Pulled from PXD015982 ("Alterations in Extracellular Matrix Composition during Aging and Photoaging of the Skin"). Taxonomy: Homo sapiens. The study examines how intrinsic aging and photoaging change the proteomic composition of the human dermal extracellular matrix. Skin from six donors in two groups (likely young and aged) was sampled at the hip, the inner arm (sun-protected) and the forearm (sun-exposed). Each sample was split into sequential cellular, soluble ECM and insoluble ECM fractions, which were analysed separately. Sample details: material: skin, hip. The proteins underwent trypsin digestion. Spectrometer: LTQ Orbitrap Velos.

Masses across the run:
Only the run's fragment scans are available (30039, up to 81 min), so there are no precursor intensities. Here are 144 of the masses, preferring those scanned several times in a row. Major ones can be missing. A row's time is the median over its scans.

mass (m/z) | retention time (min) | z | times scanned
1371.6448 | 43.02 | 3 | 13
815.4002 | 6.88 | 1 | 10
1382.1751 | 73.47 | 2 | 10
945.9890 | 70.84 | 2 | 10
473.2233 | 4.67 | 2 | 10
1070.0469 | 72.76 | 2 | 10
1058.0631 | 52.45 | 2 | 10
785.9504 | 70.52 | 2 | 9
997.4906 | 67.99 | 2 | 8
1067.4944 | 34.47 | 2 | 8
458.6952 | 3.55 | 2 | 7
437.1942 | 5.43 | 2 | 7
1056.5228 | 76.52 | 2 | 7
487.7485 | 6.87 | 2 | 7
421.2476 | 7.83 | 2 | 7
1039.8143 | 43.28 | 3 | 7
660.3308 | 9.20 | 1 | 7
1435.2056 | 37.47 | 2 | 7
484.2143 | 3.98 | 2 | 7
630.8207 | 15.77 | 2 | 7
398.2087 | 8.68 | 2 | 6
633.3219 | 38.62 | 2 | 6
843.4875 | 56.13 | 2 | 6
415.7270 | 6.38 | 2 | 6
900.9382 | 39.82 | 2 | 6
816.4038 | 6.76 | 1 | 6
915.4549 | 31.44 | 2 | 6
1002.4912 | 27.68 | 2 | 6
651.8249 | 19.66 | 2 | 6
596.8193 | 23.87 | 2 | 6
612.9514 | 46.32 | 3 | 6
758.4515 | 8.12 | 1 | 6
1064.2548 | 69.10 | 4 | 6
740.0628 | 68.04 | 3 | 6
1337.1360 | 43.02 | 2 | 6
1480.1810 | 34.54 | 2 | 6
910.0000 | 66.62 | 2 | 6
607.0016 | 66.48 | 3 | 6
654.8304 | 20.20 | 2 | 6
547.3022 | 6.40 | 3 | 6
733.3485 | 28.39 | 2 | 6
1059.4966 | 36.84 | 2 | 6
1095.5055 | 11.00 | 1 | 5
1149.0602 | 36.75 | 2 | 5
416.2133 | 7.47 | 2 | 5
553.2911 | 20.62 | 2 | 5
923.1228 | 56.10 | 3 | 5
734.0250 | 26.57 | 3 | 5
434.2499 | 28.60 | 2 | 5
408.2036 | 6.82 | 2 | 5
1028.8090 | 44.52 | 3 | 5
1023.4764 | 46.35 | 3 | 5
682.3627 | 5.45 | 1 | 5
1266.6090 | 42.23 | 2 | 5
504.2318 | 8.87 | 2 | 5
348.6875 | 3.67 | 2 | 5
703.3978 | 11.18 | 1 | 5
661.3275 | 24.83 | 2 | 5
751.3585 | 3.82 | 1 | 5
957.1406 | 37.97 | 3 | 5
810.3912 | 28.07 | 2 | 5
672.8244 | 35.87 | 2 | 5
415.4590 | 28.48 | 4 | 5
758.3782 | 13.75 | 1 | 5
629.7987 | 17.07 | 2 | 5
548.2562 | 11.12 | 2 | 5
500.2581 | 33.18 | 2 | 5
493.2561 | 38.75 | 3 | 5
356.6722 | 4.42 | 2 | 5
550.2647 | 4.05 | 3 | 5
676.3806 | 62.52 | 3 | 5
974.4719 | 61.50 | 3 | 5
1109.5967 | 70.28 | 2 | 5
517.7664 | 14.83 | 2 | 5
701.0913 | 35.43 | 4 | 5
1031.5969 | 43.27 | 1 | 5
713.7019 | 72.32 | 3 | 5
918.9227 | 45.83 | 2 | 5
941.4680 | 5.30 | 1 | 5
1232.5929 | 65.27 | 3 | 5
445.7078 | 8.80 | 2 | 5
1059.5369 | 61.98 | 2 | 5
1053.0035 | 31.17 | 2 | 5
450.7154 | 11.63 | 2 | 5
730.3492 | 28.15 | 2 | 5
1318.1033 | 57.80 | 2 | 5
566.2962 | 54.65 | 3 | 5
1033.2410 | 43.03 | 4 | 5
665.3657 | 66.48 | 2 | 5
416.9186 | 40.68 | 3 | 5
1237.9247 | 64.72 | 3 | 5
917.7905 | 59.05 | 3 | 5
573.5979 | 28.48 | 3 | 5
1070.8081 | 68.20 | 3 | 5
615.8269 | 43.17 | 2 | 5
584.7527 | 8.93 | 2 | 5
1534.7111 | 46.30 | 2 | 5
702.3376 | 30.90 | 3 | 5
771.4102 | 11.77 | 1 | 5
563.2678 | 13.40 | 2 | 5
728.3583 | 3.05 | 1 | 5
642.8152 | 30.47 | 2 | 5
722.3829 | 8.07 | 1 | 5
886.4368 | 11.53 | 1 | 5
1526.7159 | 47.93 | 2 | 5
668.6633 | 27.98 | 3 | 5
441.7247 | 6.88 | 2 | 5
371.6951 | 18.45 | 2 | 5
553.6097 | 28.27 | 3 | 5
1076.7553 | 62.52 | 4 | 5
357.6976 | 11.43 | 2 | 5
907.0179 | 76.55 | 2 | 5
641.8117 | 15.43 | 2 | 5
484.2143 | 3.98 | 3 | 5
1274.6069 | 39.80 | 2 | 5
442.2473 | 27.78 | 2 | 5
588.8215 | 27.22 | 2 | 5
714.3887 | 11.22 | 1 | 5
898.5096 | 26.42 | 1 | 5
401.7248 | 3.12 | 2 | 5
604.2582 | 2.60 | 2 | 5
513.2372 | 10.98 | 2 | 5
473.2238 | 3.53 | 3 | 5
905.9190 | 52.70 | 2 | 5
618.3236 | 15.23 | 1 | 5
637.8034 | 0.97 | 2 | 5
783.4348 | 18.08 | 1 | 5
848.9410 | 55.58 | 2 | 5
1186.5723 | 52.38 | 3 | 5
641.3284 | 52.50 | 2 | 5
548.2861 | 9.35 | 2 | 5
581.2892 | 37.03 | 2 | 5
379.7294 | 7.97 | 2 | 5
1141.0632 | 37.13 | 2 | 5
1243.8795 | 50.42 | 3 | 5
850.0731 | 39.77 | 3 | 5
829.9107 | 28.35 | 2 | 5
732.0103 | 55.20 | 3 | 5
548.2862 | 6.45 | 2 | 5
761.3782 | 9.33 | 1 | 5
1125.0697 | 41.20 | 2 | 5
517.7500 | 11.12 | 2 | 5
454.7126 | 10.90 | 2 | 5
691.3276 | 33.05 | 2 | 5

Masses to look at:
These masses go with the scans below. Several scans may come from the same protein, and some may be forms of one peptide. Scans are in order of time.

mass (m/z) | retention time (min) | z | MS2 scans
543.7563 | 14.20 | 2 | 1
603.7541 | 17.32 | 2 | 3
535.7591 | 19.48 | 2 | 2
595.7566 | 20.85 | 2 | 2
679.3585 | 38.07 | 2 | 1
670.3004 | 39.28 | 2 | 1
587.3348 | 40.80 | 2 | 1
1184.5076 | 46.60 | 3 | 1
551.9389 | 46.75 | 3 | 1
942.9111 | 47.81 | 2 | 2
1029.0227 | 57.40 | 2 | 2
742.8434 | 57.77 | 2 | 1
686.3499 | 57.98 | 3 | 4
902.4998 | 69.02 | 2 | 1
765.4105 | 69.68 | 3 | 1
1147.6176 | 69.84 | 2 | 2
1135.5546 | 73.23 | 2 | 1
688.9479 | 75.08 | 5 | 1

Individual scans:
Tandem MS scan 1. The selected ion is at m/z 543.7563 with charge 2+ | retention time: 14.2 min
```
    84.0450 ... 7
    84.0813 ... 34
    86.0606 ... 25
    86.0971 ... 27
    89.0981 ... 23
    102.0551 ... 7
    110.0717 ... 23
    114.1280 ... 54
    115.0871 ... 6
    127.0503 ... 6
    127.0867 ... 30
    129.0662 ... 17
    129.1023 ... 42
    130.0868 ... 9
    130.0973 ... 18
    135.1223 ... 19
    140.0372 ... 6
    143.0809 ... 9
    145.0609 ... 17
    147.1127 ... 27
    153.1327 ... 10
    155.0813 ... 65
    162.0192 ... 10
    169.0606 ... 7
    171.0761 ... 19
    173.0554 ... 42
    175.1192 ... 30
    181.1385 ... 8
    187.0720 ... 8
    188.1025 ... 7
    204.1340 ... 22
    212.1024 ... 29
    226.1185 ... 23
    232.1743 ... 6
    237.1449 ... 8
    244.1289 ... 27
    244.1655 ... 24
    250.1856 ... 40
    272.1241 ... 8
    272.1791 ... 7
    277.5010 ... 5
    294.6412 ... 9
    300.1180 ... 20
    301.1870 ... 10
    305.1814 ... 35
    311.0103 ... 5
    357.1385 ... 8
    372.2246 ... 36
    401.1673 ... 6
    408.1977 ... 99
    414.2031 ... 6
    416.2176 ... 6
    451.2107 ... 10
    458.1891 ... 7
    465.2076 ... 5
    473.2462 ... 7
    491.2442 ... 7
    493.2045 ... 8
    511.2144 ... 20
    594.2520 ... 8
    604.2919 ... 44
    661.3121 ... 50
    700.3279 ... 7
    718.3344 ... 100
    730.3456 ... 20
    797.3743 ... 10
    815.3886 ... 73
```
Top hit: DGVPGGP[Oxidation]GETGK (probable)
From: Collagen alpha-3(VI) chain (COL6A3, P12111)
Matched peaks: imm E-H2O at 84.0450; imm K-NH3 at 84.0813; imm E at 102.0551; internal PG-CO at 127.0867; y1-H2O at 129.1023; y1-NH3 at 130.0868; internal GP[Oxidation]-CO at 143.0809; a2 at 145.0609; y1 at 147.1127; internal PG at 155.0813; internal GE-H2O at 169.0606; internal GP[Oxidation] at 171.0761; b2 at 173.0554; internal GE at 187.0720; y2 at 204.1340; internal PGG at 212.1024; a3 at 244.1289; b3 at 272.1241; internal P[Oxidation]GE at 300.1180; y3 at 305.1814; internal GP[Oxidation]GE at 357.1385; internal P[Oxidation]GET at 401.1673; y9++ at 408.1977; y4-H2O at 416.2176; internal P[Oxidation]GETG at 458.1891; b6-H2O at 465.2076; y5 at 491.2442; internal PGGP[Oxidation]GE at 511.2144; y6 at 604.2919; y7 at 661.3121; y8-H2O at 700.3279; y8 at 718.3344; y9-H2O at 797.3743; y9 at 815.3886

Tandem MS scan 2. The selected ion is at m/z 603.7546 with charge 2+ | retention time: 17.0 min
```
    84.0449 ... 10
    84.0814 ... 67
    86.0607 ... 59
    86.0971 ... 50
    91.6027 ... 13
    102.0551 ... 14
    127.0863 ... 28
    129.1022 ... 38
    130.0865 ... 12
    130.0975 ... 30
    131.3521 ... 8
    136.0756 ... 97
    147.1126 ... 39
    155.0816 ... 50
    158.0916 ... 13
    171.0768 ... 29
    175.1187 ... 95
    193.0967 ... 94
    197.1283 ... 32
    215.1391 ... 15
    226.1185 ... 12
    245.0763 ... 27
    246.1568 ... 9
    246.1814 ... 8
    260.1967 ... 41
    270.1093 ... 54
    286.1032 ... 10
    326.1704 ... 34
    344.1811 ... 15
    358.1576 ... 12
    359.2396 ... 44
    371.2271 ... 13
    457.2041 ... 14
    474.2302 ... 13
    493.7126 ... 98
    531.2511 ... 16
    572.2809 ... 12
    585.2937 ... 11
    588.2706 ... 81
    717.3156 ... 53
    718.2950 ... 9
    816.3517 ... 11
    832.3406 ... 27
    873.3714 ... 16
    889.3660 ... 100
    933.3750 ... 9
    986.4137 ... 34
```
Top hit: GYPGDEGGP[Oxidation]GER (likely)
From: Collagen alpha-3(VI) chain (COL6A3, P12111), if the peptide is right
Matched peaks: imm E-H2O at 84.0449; imm E at 102.0551; internal PG-CO at 127.0863; imm Y at 136.0756; internal PG at 155.0816; y1-NH3 at 158.0916; internal GP[Oxidation] at 171.0768; y1 at 175.1187; a2 at 193.0967; internal DE at 245.0763; internal PGD at 270.1093; y4-NH3 at 457.2041; y4 at 474.2302; y10++ at 493.7126; y5 at 531.2511; y6 at 588.2706; y7 at 717.3156; y8 at 832.3406; y9 at 889.3660; y10 at 986.4137

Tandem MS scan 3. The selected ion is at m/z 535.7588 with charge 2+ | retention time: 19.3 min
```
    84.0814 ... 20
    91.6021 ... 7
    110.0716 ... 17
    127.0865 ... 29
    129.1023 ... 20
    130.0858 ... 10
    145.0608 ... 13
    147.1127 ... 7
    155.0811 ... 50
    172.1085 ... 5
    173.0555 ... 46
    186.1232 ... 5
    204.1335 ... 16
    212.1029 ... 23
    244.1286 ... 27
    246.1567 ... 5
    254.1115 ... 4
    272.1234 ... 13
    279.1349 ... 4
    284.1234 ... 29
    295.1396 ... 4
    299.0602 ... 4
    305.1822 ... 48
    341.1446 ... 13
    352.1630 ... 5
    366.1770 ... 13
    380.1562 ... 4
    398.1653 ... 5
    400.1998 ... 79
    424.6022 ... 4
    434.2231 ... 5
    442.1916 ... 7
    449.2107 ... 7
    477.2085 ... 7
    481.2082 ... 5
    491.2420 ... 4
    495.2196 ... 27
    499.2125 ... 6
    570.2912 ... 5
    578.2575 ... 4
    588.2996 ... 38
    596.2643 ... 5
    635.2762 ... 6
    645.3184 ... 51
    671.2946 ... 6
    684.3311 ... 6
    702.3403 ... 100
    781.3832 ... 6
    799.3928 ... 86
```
Relative to scan 1, this peptide measures about 16.00 Da lighter. Recurring here: scan 1's b2, b3, y1, y2, y3 and y5. Shifted by that mass, divided by the ion's charge: scan 1's y6 to 588.2996, y7 to 645.3184, y8 to 702.3403, y9 to 799.3928, y9++ to 400.1998.
Top hit: DGVPGGPGETGK (confident)
From: Collagen alpha-3(VI) chain (COL6A3, P12111)
Matched peaks: imm K-NH3 at 84.0814; internal PG-CO at 127.0865; y1-H2O at 129.1023; y1-NH3 at 130.0858; a2 at 145.0608; y1 at 147.1127; internal PG at 155.0811; b2 at 173.0555; y2-H2O at 186.1232; y2 at 204.1335; internal PGG at 212.1029; a3 at 244.1286; b3-H2O at 254.1115; b3 at 272.1234; internal PGE at 284.1234; y3 at 305.1822; internal GPGE at 341.1446; internal PGGPG at 366.1770; y9++ at 400.1998; y4 at 434.2231; internal PGETG at 442.1916; y5 at 491.2420; internal PGGPGE at 495.2196; y6-H2O at 570.2912; y6 at 588.2996; y7 at 645.3184; y8-H2O at 684.3311; y8 at 702.3403; y9-H2O at 781.3832; y9 at 799.3928

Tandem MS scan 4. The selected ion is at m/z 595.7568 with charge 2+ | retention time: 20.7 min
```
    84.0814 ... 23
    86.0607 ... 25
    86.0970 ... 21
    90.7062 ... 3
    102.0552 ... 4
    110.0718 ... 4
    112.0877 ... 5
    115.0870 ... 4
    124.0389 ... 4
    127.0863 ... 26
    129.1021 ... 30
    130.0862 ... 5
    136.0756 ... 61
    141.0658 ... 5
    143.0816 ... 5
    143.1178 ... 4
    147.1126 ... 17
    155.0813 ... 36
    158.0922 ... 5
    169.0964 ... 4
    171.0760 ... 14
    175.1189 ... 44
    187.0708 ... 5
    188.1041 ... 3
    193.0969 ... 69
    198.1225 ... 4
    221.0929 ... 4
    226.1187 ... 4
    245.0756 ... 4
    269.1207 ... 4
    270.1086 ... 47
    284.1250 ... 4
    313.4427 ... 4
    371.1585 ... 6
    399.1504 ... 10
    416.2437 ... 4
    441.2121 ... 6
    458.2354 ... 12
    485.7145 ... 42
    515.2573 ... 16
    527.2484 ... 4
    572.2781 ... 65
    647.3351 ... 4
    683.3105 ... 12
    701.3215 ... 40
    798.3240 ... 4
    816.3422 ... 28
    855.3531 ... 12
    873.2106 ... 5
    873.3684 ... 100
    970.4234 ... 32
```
Top hit: GYPGDEGGPGER (confident)
From: Collagen alpha-3(VI) chain (COL6A3, P12111)
Matched peaks: imm E at 102.0552; imm R-NH3 at 112.0877; internal PG-CO at 127.0863; imm Y at 136.0756; internal PG at 155.0813; y1-NH3 at 158.0922; y1 at 175.1189; internal EG at 187.0708; a2 at 193.0969; b2 at 221.0929; internal DE at 245.0756; internal PGD at 270.1086; internal PGE at 284.1250; internal PGDE at 399.1504; y4-NH3 at 441.2121; y4 at 458.2354; y10++ at 485.7145; y5 at 515.2573; y6 at 572.2781; y7-H2O at 683.3105; y7 at 701.3215; y8 at 816.3422; y9-H2O at 855.3531; y9 at 873.3684; y10 at 970.4234

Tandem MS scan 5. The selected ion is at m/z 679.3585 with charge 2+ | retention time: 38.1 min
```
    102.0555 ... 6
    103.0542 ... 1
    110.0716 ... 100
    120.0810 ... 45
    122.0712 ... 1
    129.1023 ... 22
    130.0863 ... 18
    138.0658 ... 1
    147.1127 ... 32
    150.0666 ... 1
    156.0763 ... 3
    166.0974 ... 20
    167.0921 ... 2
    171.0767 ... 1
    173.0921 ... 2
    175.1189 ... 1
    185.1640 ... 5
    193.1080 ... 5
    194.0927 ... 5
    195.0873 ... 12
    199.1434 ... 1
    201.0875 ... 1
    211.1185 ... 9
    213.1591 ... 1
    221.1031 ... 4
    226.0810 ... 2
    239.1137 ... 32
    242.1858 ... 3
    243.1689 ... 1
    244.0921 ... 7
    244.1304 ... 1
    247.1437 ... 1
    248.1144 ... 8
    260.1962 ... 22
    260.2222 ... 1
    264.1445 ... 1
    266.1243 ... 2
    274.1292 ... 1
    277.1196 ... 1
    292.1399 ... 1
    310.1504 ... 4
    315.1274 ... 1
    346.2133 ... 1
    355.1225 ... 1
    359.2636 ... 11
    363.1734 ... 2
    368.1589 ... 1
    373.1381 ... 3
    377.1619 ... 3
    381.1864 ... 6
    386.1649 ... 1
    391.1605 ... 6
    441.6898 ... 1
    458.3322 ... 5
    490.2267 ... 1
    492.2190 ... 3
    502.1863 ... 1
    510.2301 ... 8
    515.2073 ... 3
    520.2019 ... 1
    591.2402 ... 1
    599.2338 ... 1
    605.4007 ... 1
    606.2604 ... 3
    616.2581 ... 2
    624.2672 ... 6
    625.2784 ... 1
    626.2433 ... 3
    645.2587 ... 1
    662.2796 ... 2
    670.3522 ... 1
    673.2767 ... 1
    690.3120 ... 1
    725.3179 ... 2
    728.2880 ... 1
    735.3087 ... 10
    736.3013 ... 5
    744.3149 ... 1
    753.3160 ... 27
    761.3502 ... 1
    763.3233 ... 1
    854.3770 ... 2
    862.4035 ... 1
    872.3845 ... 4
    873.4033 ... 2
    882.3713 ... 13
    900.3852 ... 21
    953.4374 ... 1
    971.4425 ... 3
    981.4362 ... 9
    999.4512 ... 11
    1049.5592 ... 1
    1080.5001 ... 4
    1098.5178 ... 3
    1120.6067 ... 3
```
Top hit: HTAAENEFVVLK (confident)
From: Keratin, type II cytoskeletal 79 (KRT79, Q5XKE5) (or a close relative)
Matched peaks: imm E at 102.0555; imm H at 110.0716; imm F at 120.0810; y1-H2O at 129.1023; y1-NH3 at 130.0863; y1 at 147.1127; internal TA at 173.0921; internal VL-CO at 185.1640; internal VV at 199.1434; internal AE at 201.0875; a2 at 211.1185; internal VL at 213.1591; b2-H2O at 221.1031; internal EN-H2O at 226.0810; b2 at 239.1137; y2-H2O at 242.1858; y2-NH3 at 243.1689; internal EN at 244.0921; internal TAA at 244.1304; internal FV at 247.1437; y2 at 260.1962; internal EF at 277.1196; b3-H2O at 292.1399; b3 at 310.1504; internal AEN at 315.1274; internal FVV at 346.2133; y3 at 359.2636; b4-H2O at 363.1734; b7-H2O++ at 368.1589; b7++ at 377.1619; b4 at 381.1864; internal AAEN at 386.1649; internal NEF at 391.1605; b8-H2O++ at 441.6898; y4 at 458.3322; internal NEFV at 490.2267; b5-H2O at 492.2190; b5 at 510.2301; internal ENEF at 520.2019; y5 at 605.4007; b6-H2O at 606.2604; b6 at 624.2672; prec-H2O++ at 670.3522; a7 at 725.3179; b7-H2O at 735.3087; b7 at 753.3160; a8 at 872.3845; b8-H2O at 882.3713; b8 at 900.3852; b9-H2O at 981.4362; b9 at 999.4512; b10-H2O at 1080.5001; b10 at 1098.5178

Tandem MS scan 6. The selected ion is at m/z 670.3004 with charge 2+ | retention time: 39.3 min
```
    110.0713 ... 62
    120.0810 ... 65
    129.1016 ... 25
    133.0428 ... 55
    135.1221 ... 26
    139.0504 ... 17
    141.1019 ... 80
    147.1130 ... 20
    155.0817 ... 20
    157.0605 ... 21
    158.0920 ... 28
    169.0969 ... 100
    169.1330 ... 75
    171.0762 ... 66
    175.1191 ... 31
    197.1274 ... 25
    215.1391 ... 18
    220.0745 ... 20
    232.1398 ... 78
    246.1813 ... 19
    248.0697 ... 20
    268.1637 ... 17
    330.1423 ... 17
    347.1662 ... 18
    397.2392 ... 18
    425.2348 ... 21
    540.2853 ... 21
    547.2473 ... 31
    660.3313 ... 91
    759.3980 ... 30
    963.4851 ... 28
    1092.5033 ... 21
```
Top hit: C[Carbamidomethyl]SEGFVLAEDGR (confident)
From: Matrilin-2 (MATN2, O00339)
Matched peaks: imm F at 120.0810; a1 at 133.0428; y1-NH3 at 158.0920; y1 at 175.1191; a2 at 220.0745; y2 at 232.1398; b2 at 248.0697; y3-NH3 at 330.1423; y3 at 347.1662; y5 at 547.2473; y6 at 660.3313; y7 at 759.3980; y9 at 963.4851

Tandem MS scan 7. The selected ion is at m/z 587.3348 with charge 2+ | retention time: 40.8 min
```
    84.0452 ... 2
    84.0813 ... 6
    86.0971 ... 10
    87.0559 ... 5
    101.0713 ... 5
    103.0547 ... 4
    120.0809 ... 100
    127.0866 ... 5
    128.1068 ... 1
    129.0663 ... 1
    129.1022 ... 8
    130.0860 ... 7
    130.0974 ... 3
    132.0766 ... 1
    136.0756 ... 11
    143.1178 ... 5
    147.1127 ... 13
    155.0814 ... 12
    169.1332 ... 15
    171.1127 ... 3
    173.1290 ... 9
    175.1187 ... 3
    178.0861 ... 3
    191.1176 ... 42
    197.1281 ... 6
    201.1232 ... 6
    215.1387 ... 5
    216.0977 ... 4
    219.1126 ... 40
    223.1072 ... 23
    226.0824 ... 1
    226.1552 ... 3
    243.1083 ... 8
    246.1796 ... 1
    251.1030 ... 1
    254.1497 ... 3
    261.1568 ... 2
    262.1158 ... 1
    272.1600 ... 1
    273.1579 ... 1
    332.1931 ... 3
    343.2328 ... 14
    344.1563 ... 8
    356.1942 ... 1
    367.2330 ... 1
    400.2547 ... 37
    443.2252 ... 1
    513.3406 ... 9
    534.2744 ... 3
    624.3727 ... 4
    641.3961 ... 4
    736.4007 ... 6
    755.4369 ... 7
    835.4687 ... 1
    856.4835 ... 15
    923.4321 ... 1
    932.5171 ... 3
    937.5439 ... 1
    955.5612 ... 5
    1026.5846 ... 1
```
Top hit: FAVTNQIGPVK (confident)
From: Nidogen-2 (NID2, Q14112)
Matched peaks: imm Q-NH3 at 84.0452; imm K-NH3 at 84.0813; imm L/I at 86.0971; imm N at 87.0559; imm Q at 101.0713; imm F at 120.0809; internal GP-CO at 127.0866; y1-H2O at 129.1022; y1-NH3 at 130.0860; internal AV-CO at 143.1178; y1 at 147.1127; internal GP at 155.0814; internal PV-CO at 169.1332; internal AV at 171.1127; internal VT-CO at 173.1290; a2 at 191.1176; internal PV at 197.1281; internal VT at 201.1232; internal TN at 216.0977; b2 at 219.1126; internal NQ at 243.1083; y2 at 246.1796; internal GPV at 254.1497; internal AVT at 272.1600; y3 at 343.2328; internal TNQ at 344.1563; internal NQI at 356.1942; internal IGPV at 367.2330; y4 at 400.2547; internal VTNQ at 443.2252; y5 at 513.3406; y6-NH3 at 624.3727; y6 at 641.3961; y7 at 755.4369; y8 at 856.4835; y9-H2O at 937.5439; y9 at 955.5612; y10 at 1026.5846

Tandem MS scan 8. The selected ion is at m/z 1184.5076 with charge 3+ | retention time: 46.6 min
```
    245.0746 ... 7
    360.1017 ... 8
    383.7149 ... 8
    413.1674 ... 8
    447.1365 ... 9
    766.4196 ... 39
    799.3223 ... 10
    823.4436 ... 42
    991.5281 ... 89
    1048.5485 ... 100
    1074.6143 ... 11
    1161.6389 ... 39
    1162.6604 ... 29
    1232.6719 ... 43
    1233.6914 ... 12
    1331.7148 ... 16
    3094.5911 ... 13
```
Top hit: DDESC[Carbamidomethyl]PDLPHSC[Carbamidomethyl]SC[Carbamidomethyl]SETNEVALGPAGPP[Oxidation]GGPGLR (unlikely) / DDESC[Carbamidomethyl]PDLPHSC[Carbamidomethyl]SC[Carbamidomethyl]SETNEVALGPAGPPGGP[Oxidation]GLR (unlikely)
From: Collagen alpha-1(XIV) chain (COL14A1, Q05707), if the peptide is right
Matched peaks (best match): internal DE at 245.0746; b3 at 360.1017; y8++ at 383.7149; b4 at 447.1365; y8 at 766.4196; y9 at 823.4436; y11 at 991.5281; y12 at 1048.5485; y13 at 1161.6389; y14 at 1232.6719

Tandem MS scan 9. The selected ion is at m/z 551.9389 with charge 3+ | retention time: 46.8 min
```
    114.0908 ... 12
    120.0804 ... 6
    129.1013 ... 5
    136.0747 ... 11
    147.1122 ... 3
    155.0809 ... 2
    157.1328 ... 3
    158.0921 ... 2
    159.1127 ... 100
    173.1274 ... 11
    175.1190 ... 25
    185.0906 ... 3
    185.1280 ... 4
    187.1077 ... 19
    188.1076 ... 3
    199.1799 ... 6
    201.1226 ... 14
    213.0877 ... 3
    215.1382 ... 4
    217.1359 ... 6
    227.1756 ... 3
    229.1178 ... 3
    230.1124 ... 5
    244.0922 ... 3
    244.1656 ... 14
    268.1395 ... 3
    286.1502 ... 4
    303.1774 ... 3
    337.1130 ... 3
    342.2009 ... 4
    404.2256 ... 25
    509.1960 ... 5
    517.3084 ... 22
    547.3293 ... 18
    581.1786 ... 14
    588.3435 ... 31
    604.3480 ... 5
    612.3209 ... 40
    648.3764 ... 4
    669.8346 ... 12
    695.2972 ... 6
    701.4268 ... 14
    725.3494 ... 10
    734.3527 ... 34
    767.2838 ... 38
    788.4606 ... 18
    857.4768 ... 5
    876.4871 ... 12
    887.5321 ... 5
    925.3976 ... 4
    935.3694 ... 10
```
Top hit: SVEDAQDVSLALTQR + a sodium ion in place of a proton (+21.982 Da) (site open) (probable)
From: Collagen alpha-3(VI) chain (COL6A3, P12111)
Matched peaks: internal LA-CO at 157.1328; y1-NH3 at 158.0921; a2 at 159.1127; internal SL-CO at 173.1274; y1 at 175.1190; internal LA at 185.1280; b2 at 187.1077; internal SL at 201.1226; internal LT at 215.1382; internal VE at 229.1178; internal TQ at 230.1124; y2-NH3 at 286.1502; y2 at 303.1774; internal AQD[Cation:Na] at 337.1130; y3 at 404.2256; y4 at 517.3084; y5 at 588.3435; y11++ at 612.3209; y12++ at 669.8346; y6 at 701.4268; y13-H2O++ at 725.3494; y13++ at 734.3527; b7 at 767.2838; y7 at 788.4606; y8 at 887.5321; b9-H2O at 935.3694

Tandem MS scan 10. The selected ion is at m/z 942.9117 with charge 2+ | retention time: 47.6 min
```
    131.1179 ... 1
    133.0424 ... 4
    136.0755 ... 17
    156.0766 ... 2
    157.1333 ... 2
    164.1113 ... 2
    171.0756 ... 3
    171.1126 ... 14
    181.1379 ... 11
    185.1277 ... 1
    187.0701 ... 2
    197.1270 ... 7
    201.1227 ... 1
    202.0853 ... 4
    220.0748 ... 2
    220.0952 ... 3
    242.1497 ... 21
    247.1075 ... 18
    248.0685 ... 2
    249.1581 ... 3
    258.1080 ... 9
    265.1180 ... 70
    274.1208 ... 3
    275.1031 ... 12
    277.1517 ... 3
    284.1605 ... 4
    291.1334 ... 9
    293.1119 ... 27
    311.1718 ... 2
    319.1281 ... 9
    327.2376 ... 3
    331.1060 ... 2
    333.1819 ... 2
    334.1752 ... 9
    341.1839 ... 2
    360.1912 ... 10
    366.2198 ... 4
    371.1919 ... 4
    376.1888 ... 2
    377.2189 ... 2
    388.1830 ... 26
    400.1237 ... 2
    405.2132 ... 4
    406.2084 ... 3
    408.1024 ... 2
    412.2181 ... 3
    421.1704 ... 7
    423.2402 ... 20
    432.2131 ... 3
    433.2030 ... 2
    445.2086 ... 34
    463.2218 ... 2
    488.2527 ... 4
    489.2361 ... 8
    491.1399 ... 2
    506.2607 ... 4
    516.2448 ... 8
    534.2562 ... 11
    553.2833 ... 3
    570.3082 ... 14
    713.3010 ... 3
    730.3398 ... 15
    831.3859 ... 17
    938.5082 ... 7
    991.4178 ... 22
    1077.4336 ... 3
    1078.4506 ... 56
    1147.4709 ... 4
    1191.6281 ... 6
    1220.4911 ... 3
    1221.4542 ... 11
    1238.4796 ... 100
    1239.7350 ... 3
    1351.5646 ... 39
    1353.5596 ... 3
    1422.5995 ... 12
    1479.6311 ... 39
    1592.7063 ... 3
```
Top hit: EYLGAIC[Carbamidomethyl]SC[Carbamidomethyl]TC[Carbamidomethyl]FGGQR[Label:13C(6)] (confident)
From: Fibronectin (FN1, P02751)
Matched peaks: imm C(cam) at 133.0424; imm Y at 136.0755; internal AI-CO at 157.1333; y1-NH3 at 164.1113; internal LG at 171.1126; y1 at 181.1379; internal AI at 185.1277; internal C[Carbamidomethyl]S-CO at 220.0748; internal LGA at 242.1497; internal C[Carbamidomethyl]S at 248.0685; a2 at 265.1180; internal IC[Carbamidomethyl] at 274.1208; b2-H2O at 275.1031; b2 at 293.1119; internal YLG at 334.1752; y3 at 366.2198; b3-H2O at 388.1830; internal YLGA at 405.2132; internal C[Carbamidomethyl]SC[Carbamidomethyl] at 408.1024; y4 at 423.2402; b4-H2O at 445.2086; b4 at 463.2218; a5 at 506.2607; b5-H2O at 516.2448; b5 at 534.2562; y5-NH3 at 553.2833; y5 at 570.3082; y6 at 730.3398; y7 at 831.3859; y8 at 991.4178; y9 at 1078.4506; y10-NH3 at 1221.4542; y10 at 1238.4796; y11 at 1351.5646; y12 at 1422.5995; y13 at 1479.6311; y14 at 1592.7063

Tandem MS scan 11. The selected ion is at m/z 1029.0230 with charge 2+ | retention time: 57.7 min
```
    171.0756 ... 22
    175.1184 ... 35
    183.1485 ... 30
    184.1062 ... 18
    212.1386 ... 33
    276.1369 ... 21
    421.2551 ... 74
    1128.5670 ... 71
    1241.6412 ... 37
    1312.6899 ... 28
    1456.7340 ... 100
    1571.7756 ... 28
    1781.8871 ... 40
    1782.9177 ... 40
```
Top hit: M[Oxidation]KPLDGSALYTGSALDFVR (probable)
From: Collagen alpha-3(VI) chain (COL6A3, P12111)
Matched peaks: y1 at 175.1184; b2-CH4SO at 212.1386; b2 at 276.1369; y3 at 421.2551; y10 at 1128.5670; y11 at 1241.6412; y12 at 1312.6899; y14 at 1456.7340; y15 at 1571.7756; y17 at 1781.8871

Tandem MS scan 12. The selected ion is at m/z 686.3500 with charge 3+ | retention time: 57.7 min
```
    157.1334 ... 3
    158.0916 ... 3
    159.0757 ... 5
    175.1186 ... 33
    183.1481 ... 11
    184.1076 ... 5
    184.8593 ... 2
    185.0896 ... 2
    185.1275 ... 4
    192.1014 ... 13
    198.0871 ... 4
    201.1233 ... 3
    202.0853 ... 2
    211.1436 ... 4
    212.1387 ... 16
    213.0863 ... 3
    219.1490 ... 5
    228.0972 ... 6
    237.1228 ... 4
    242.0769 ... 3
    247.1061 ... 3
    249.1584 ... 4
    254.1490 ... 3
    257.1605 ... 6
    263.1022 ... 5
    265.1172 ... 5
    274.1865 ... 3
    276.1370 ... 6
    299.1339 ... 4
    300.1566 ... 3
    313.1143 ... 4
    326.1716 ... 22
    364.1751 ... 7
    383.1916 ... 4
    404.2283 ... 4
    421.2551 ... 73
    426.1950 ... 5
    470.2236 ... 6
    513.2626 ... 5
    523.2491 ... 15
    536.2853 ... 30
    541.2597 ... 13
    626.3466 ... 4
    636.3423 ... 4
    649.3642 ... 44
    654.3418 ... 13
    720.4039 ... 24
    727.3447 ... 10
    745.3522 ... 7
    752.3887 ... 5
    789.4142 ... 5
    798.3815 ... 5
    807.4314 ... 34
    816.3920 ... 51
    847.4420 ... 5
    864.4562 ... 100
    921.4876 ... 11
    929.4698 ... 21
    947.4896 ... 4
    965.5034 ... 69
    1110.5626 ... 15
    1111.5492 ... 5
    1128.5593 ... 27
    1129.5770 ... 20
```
Same neutral mass as scan 11, in a different charge state and at about the same time. The peaks in common include scan 11's b2, y1, y3 and y10.
Top hit: M[Oxidation]KPLDGSALYTGSALDFVR (confident)
From: Collagen alpha-3(VI) chain (COL6A3, P12111)
Matched peaks: internal AL-CO at 157.1334; y1-NH3 at 158.0916; internal SA at 159.0757; y1 at 175.1186; internal PL-CO at 183.1481; internal AL at 185.1275; internal PL at 211.1436; b2-CH4SO at 212.1387; internal YT-CO at 237.1228; internal YT-H2O at 247.1061; y2-NH3 at 257.1605; internal DF at 263.1022; internal YT at 265.1172; y2 at 274.1865; b2 at 276.1370; internal ALD at 300.1566; internal PLD at 326.1716; b7-H2O++ at 364.1751; internal PLDG at 383.1916; y3 at 421.2551; internal PLDGS at 470.2236; y4 at 536.2853; internal PLDGSA at 541.2597; y5 at 649.3642; y6 at 720.4039; b7-H2O at 727.3447; b7 at 745.3522; b8-CH4SO at 752.3887; y7-H2O at 789.4142; b8-H2O at 798.3815; y7 at 807.4314; b8 at 816.3920; y8 at 864.4562; b9 at 929.4698; y9-H2O at 947.4896; y9 at 965.5034; y10-H2O at 1110.5626; y10-NH3 at 1111.5492; y10 at 1128.5593

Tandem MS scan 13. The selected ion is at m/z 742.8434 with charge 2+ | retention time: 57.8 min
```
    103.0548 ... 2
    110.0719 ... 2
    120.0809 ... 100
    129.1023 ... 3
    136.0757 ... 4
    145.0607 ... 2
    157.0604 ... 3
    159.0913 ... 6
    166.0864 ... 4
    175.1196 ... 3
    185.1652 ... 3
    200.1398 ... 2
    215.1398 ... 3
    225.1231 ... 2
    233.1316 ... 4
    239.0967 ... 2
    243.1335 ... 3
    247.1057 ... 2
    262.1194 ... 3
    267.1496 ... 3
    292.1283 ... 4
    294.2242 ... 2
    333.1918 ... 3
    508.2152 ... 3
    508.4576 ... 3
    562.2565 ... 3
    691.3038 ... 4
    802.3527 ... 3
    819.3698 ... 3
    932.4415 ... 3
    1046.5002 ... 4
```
Top hit: SGFFNLQEDNWK (confident)
From: Laminin subunit alpha-2 (LAMA2, P24043)
Matched peaks: imm F at 120.0809; y1-H2O at 129.1023; b2 at 145.0607; imm W at 159.0913; internal FN at 262.1194; b3 at 292.1283; y2 at 333.1918; y4 at 562.2565; y5 at 691.3038; y6 at 819.3698; y7 at 932.4415; y8 at 1046.5002

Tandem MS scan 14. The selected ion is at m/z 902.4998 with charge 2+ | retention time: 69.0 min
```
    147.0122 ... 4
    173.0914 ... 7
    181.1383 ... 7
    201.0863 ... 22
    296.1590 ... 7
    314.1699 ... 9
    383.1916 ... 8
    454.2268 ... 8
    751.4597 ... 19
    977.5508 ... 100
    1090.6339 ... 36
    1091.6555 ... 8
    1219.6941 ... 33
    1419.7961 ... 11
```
Top hit: AEAGRVELELSMTKLR with an M+1 precursor (possible)
From: Rootletin (CROCC, Q5TZA2), if the peptide is right
Matched peaks: a2 at 173.0914; b2 at 201.0863; y8 at 977.5508; y9 at 1090.6339; y10 at 1219.6941

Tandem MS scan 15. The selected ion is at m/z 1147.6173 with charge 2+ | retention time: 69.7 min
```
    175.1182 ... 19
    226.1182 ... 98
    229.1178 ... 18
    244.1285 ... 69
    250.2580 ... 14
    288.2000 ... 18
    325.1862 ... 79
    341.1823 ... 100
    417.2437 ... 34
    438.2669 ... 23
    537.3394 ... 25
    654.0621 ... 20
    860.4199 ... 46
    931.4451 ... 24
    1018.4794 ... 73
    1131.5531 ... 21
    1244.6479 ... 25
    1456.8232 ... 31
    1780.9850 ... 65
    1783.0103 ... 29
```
Top hit: VEEGVPQVLVLISAGPSSDEIR (confident)
From: Collagen alpha-3(VI) chain (COL6A3, P12111)
Matched peaks: y1 at 175.1182; internal PQ at 226.1182; b2 at 229.1178; y2 at 288.2000; internal VPQ at 325.1862; y3 at 417.2437; internal PQVL at 438.2669; internal PQVLV at 537.3394; y8 at 860.4199; y9 at 931.4451; y10 at 1018.4794; y11 at 1131.5531; y12 at 1244.6479; y17 at 1780.9850

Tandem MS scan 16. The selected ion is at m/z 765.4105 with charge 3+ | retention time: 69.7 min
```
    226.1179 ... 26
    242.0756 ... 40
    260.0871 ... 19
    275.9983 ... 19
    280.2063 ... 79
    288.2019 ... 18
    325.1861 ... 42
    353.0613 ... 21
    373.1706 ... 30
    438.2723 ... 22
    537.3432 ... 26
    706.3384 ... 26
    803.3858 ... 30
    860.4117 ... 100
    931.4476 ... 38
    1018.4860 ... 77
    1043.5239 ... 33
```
The same neutral mass as scan 15, in a different charge state and at about the same time. The peaks in common include scan 15's y2, y8, y9 and y10.
Top hit: VEEGVPQVLVLISAGPSSDEIR (probable)
From: Collagen alpha-3(VI) chain (COL6A3, P12111)
Matched peaks: internal PQ at 226.1179; y2 at 288.2019; internal VPQ at 325.1861; internal PQVL at 438.2723; internal PQVLV at 537.3432; y6 at 706.3384; y7 at 803.3858; y8 at 860.4117; y9 at 931.4476; y10 at 1018.4860

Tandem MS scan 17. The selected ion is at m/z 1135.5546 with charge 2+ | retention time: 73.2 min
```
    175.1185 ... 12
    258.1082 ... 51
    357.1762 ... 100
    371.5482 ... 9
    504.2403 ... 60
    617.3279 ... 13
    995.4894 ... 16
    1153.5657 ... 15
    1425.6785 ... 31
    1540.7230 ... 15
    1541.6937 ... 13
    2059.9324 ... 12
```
Top hit: [Carbamyl]-DVVFLIDGSQSAGPEFQYVR (possible)
From: Collagen alpha-3(VI) chain (COL6A3, P12111), if the peptide is right
Matched peaks: y1 at 175.1185; b2 at 258.1082; b3 at 357.1762; b4 at 504.2403; b5 at 617.3279; y8 at 995.4894; y10 at 1153.5657; y13 at 1425.6785; y14 at 1540.7230; b15-NH3 at 1541.6937

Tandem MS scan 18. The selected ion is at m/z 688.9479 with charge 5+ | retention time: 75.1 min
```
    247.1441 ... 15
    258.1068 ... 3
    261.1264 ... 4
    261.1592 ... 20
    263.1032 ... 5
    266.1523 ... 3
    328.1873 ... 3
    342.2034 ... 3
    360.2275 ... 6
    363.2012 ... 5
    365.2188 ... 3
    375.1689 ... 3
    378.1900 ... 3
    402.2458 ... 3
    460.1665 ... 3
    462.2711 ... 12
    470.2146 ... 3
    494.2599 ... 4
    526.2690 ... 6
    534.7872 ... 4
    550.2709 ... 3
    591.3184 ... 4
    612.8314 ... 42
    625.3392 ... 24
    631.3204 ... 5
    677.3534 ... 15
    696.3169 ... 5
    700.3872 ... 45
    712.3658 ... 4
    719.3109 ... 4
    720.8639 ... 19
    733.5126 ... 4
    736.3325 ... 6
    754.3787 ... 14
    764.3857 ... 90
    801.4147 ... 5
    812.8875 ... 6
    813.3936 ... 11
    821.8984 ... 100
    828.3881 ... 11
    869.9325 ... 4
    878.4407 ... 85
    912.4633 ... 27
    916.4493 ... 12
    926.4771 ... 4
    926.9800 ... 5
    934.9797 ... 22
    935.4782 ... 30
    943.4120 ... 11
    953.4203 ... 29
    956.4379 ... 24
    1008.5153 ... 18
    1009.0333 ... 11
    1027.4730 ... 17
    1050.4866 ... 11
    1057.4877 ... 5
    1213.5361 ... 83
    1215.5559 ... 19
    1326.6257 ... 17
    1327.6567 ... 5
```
Top hit: YPPPAVESDAADIVFLIDSSEGVRPDGFAHIR (probable)
From: Collagen alpha-3(VI) chain (COL6A3, P12111)
Matched peaks: internal VF at 247.1441; internal DAA at 258.1068; b2 at 261.1264; internal FL at 261.1592; internal DIV at 328.1873; internal LID at 342.2034; internal IVF at 360.2275; internal PPPA at 363.2012; internal PPAV at 365.2188; internal PPPAV at 462.2711; internal PPAVE at 494.2599; b5 at 526.2690; y9++ at 534.7872; y11++ at 612.8314; b6 at 625.3392; y12++ at 677.3534; y6 at 700.3872; y13++ at 720.8639; b7 at 754.3787; y14++ at 764.3857; y15-H2O++ at 812.8875; y15-NH3++ at 813.3936; y15++ at 821.8984; y16-NH3++ at 869.9325; y16++ at 878.4407; y8 at 912.4633; y17-NH3++ at 926.4771; y17-NH3++ M+1 at 926.9800; y17++ at 934.9797; y17++ M+1 at 935.4782; b9 at 956.4379; y18++ at 1008.5153; b10 at 1027.4730; b12 at 1213.5361; b13 at 1326.6257

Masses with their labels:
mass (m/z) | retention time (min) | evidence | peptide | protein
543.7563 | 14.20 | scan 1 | DGVPGGP[Oxidation]GETGK | COL6A3
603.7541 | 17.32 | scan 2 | GYPGDEGGP[Oxidation]GER (uncertain) | COL6A3, if the peptide is right
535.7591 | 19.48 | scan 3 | DGVPGGPGETGK | COL6A3
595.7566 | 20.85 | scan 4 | GYPGDEGGPGER | COL6A3
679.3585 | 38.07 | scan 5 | HTAAENEFVVLK | KRT79 (or a close relative)
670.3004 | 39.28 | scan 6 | C[Carbamidomethyl]SEGFVLAEDGR | MATN2
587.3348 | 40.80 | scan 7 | FAVTNQIGPVK | NID2
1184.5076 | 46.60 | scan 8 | DDESC[Carbamidomethyl]PDLPHSC[Carbamidomethyl]SC[Carbamidomethyl]SETNEVALGPAGPP[Oxidation]GGPGLR (only a guess) | COL14A1, if the peptide is right
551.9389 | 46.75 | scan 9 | SVEDAQDVSLALTQR with a sodium ion in place of a proton (+21.982 Da) (unlocalised) | COL6A3
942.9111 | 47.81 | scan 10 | EYLGAIC[Carbamidomethyl]SC[Carbamidomethyl]TC[Carbamidomethyl]FGGQR[Label:13C(6)] | FN1
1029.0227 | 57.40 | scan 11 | M[Oxidation]KPLDGSALYTGSALDFVR | COL6A3
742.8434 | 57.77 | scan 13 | SGFFNLQEDNWK | LAMA2
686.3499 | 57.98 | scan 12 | M[Oxidation]KPLDGSALYTGSALDFVR | COL6A3
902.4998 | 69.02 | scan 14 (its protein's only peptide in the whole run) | AEAGRVELELSMTKLR with an M+1 precursor (uncertain) | CROCC, if the peptide is right (rests on one peptide)
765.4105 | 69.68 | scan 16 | VEEGVPQVLVLISAGPSSDEIR | COL6A3
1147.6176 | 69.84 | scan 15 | VEEGVPQVLVLISAGPSSDEIR | COL6A3
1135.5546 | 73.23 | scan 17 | [Carbamyl]-DVVFLIDGSQSAGPEFQYVR (only a guess) | COL6A3, if the peptide is right
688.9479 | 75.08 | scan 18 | YPPPAVESDAADIVFLIDSSEGVRPDGFAHIR | COL6A3

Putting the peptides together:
- Scans 1, 3, 4, 9, 11, 12, 15, 16 and 18: 6 peptides of Collagen alpha-3(VI) chain (COL6A3, P12111). These scans cover residues 342-363, 515-533, 1425-1456, 1755-1769, 2062-2073 and 2185-2196 of its 3177 residues. Scans 2 and 17 may belong here too.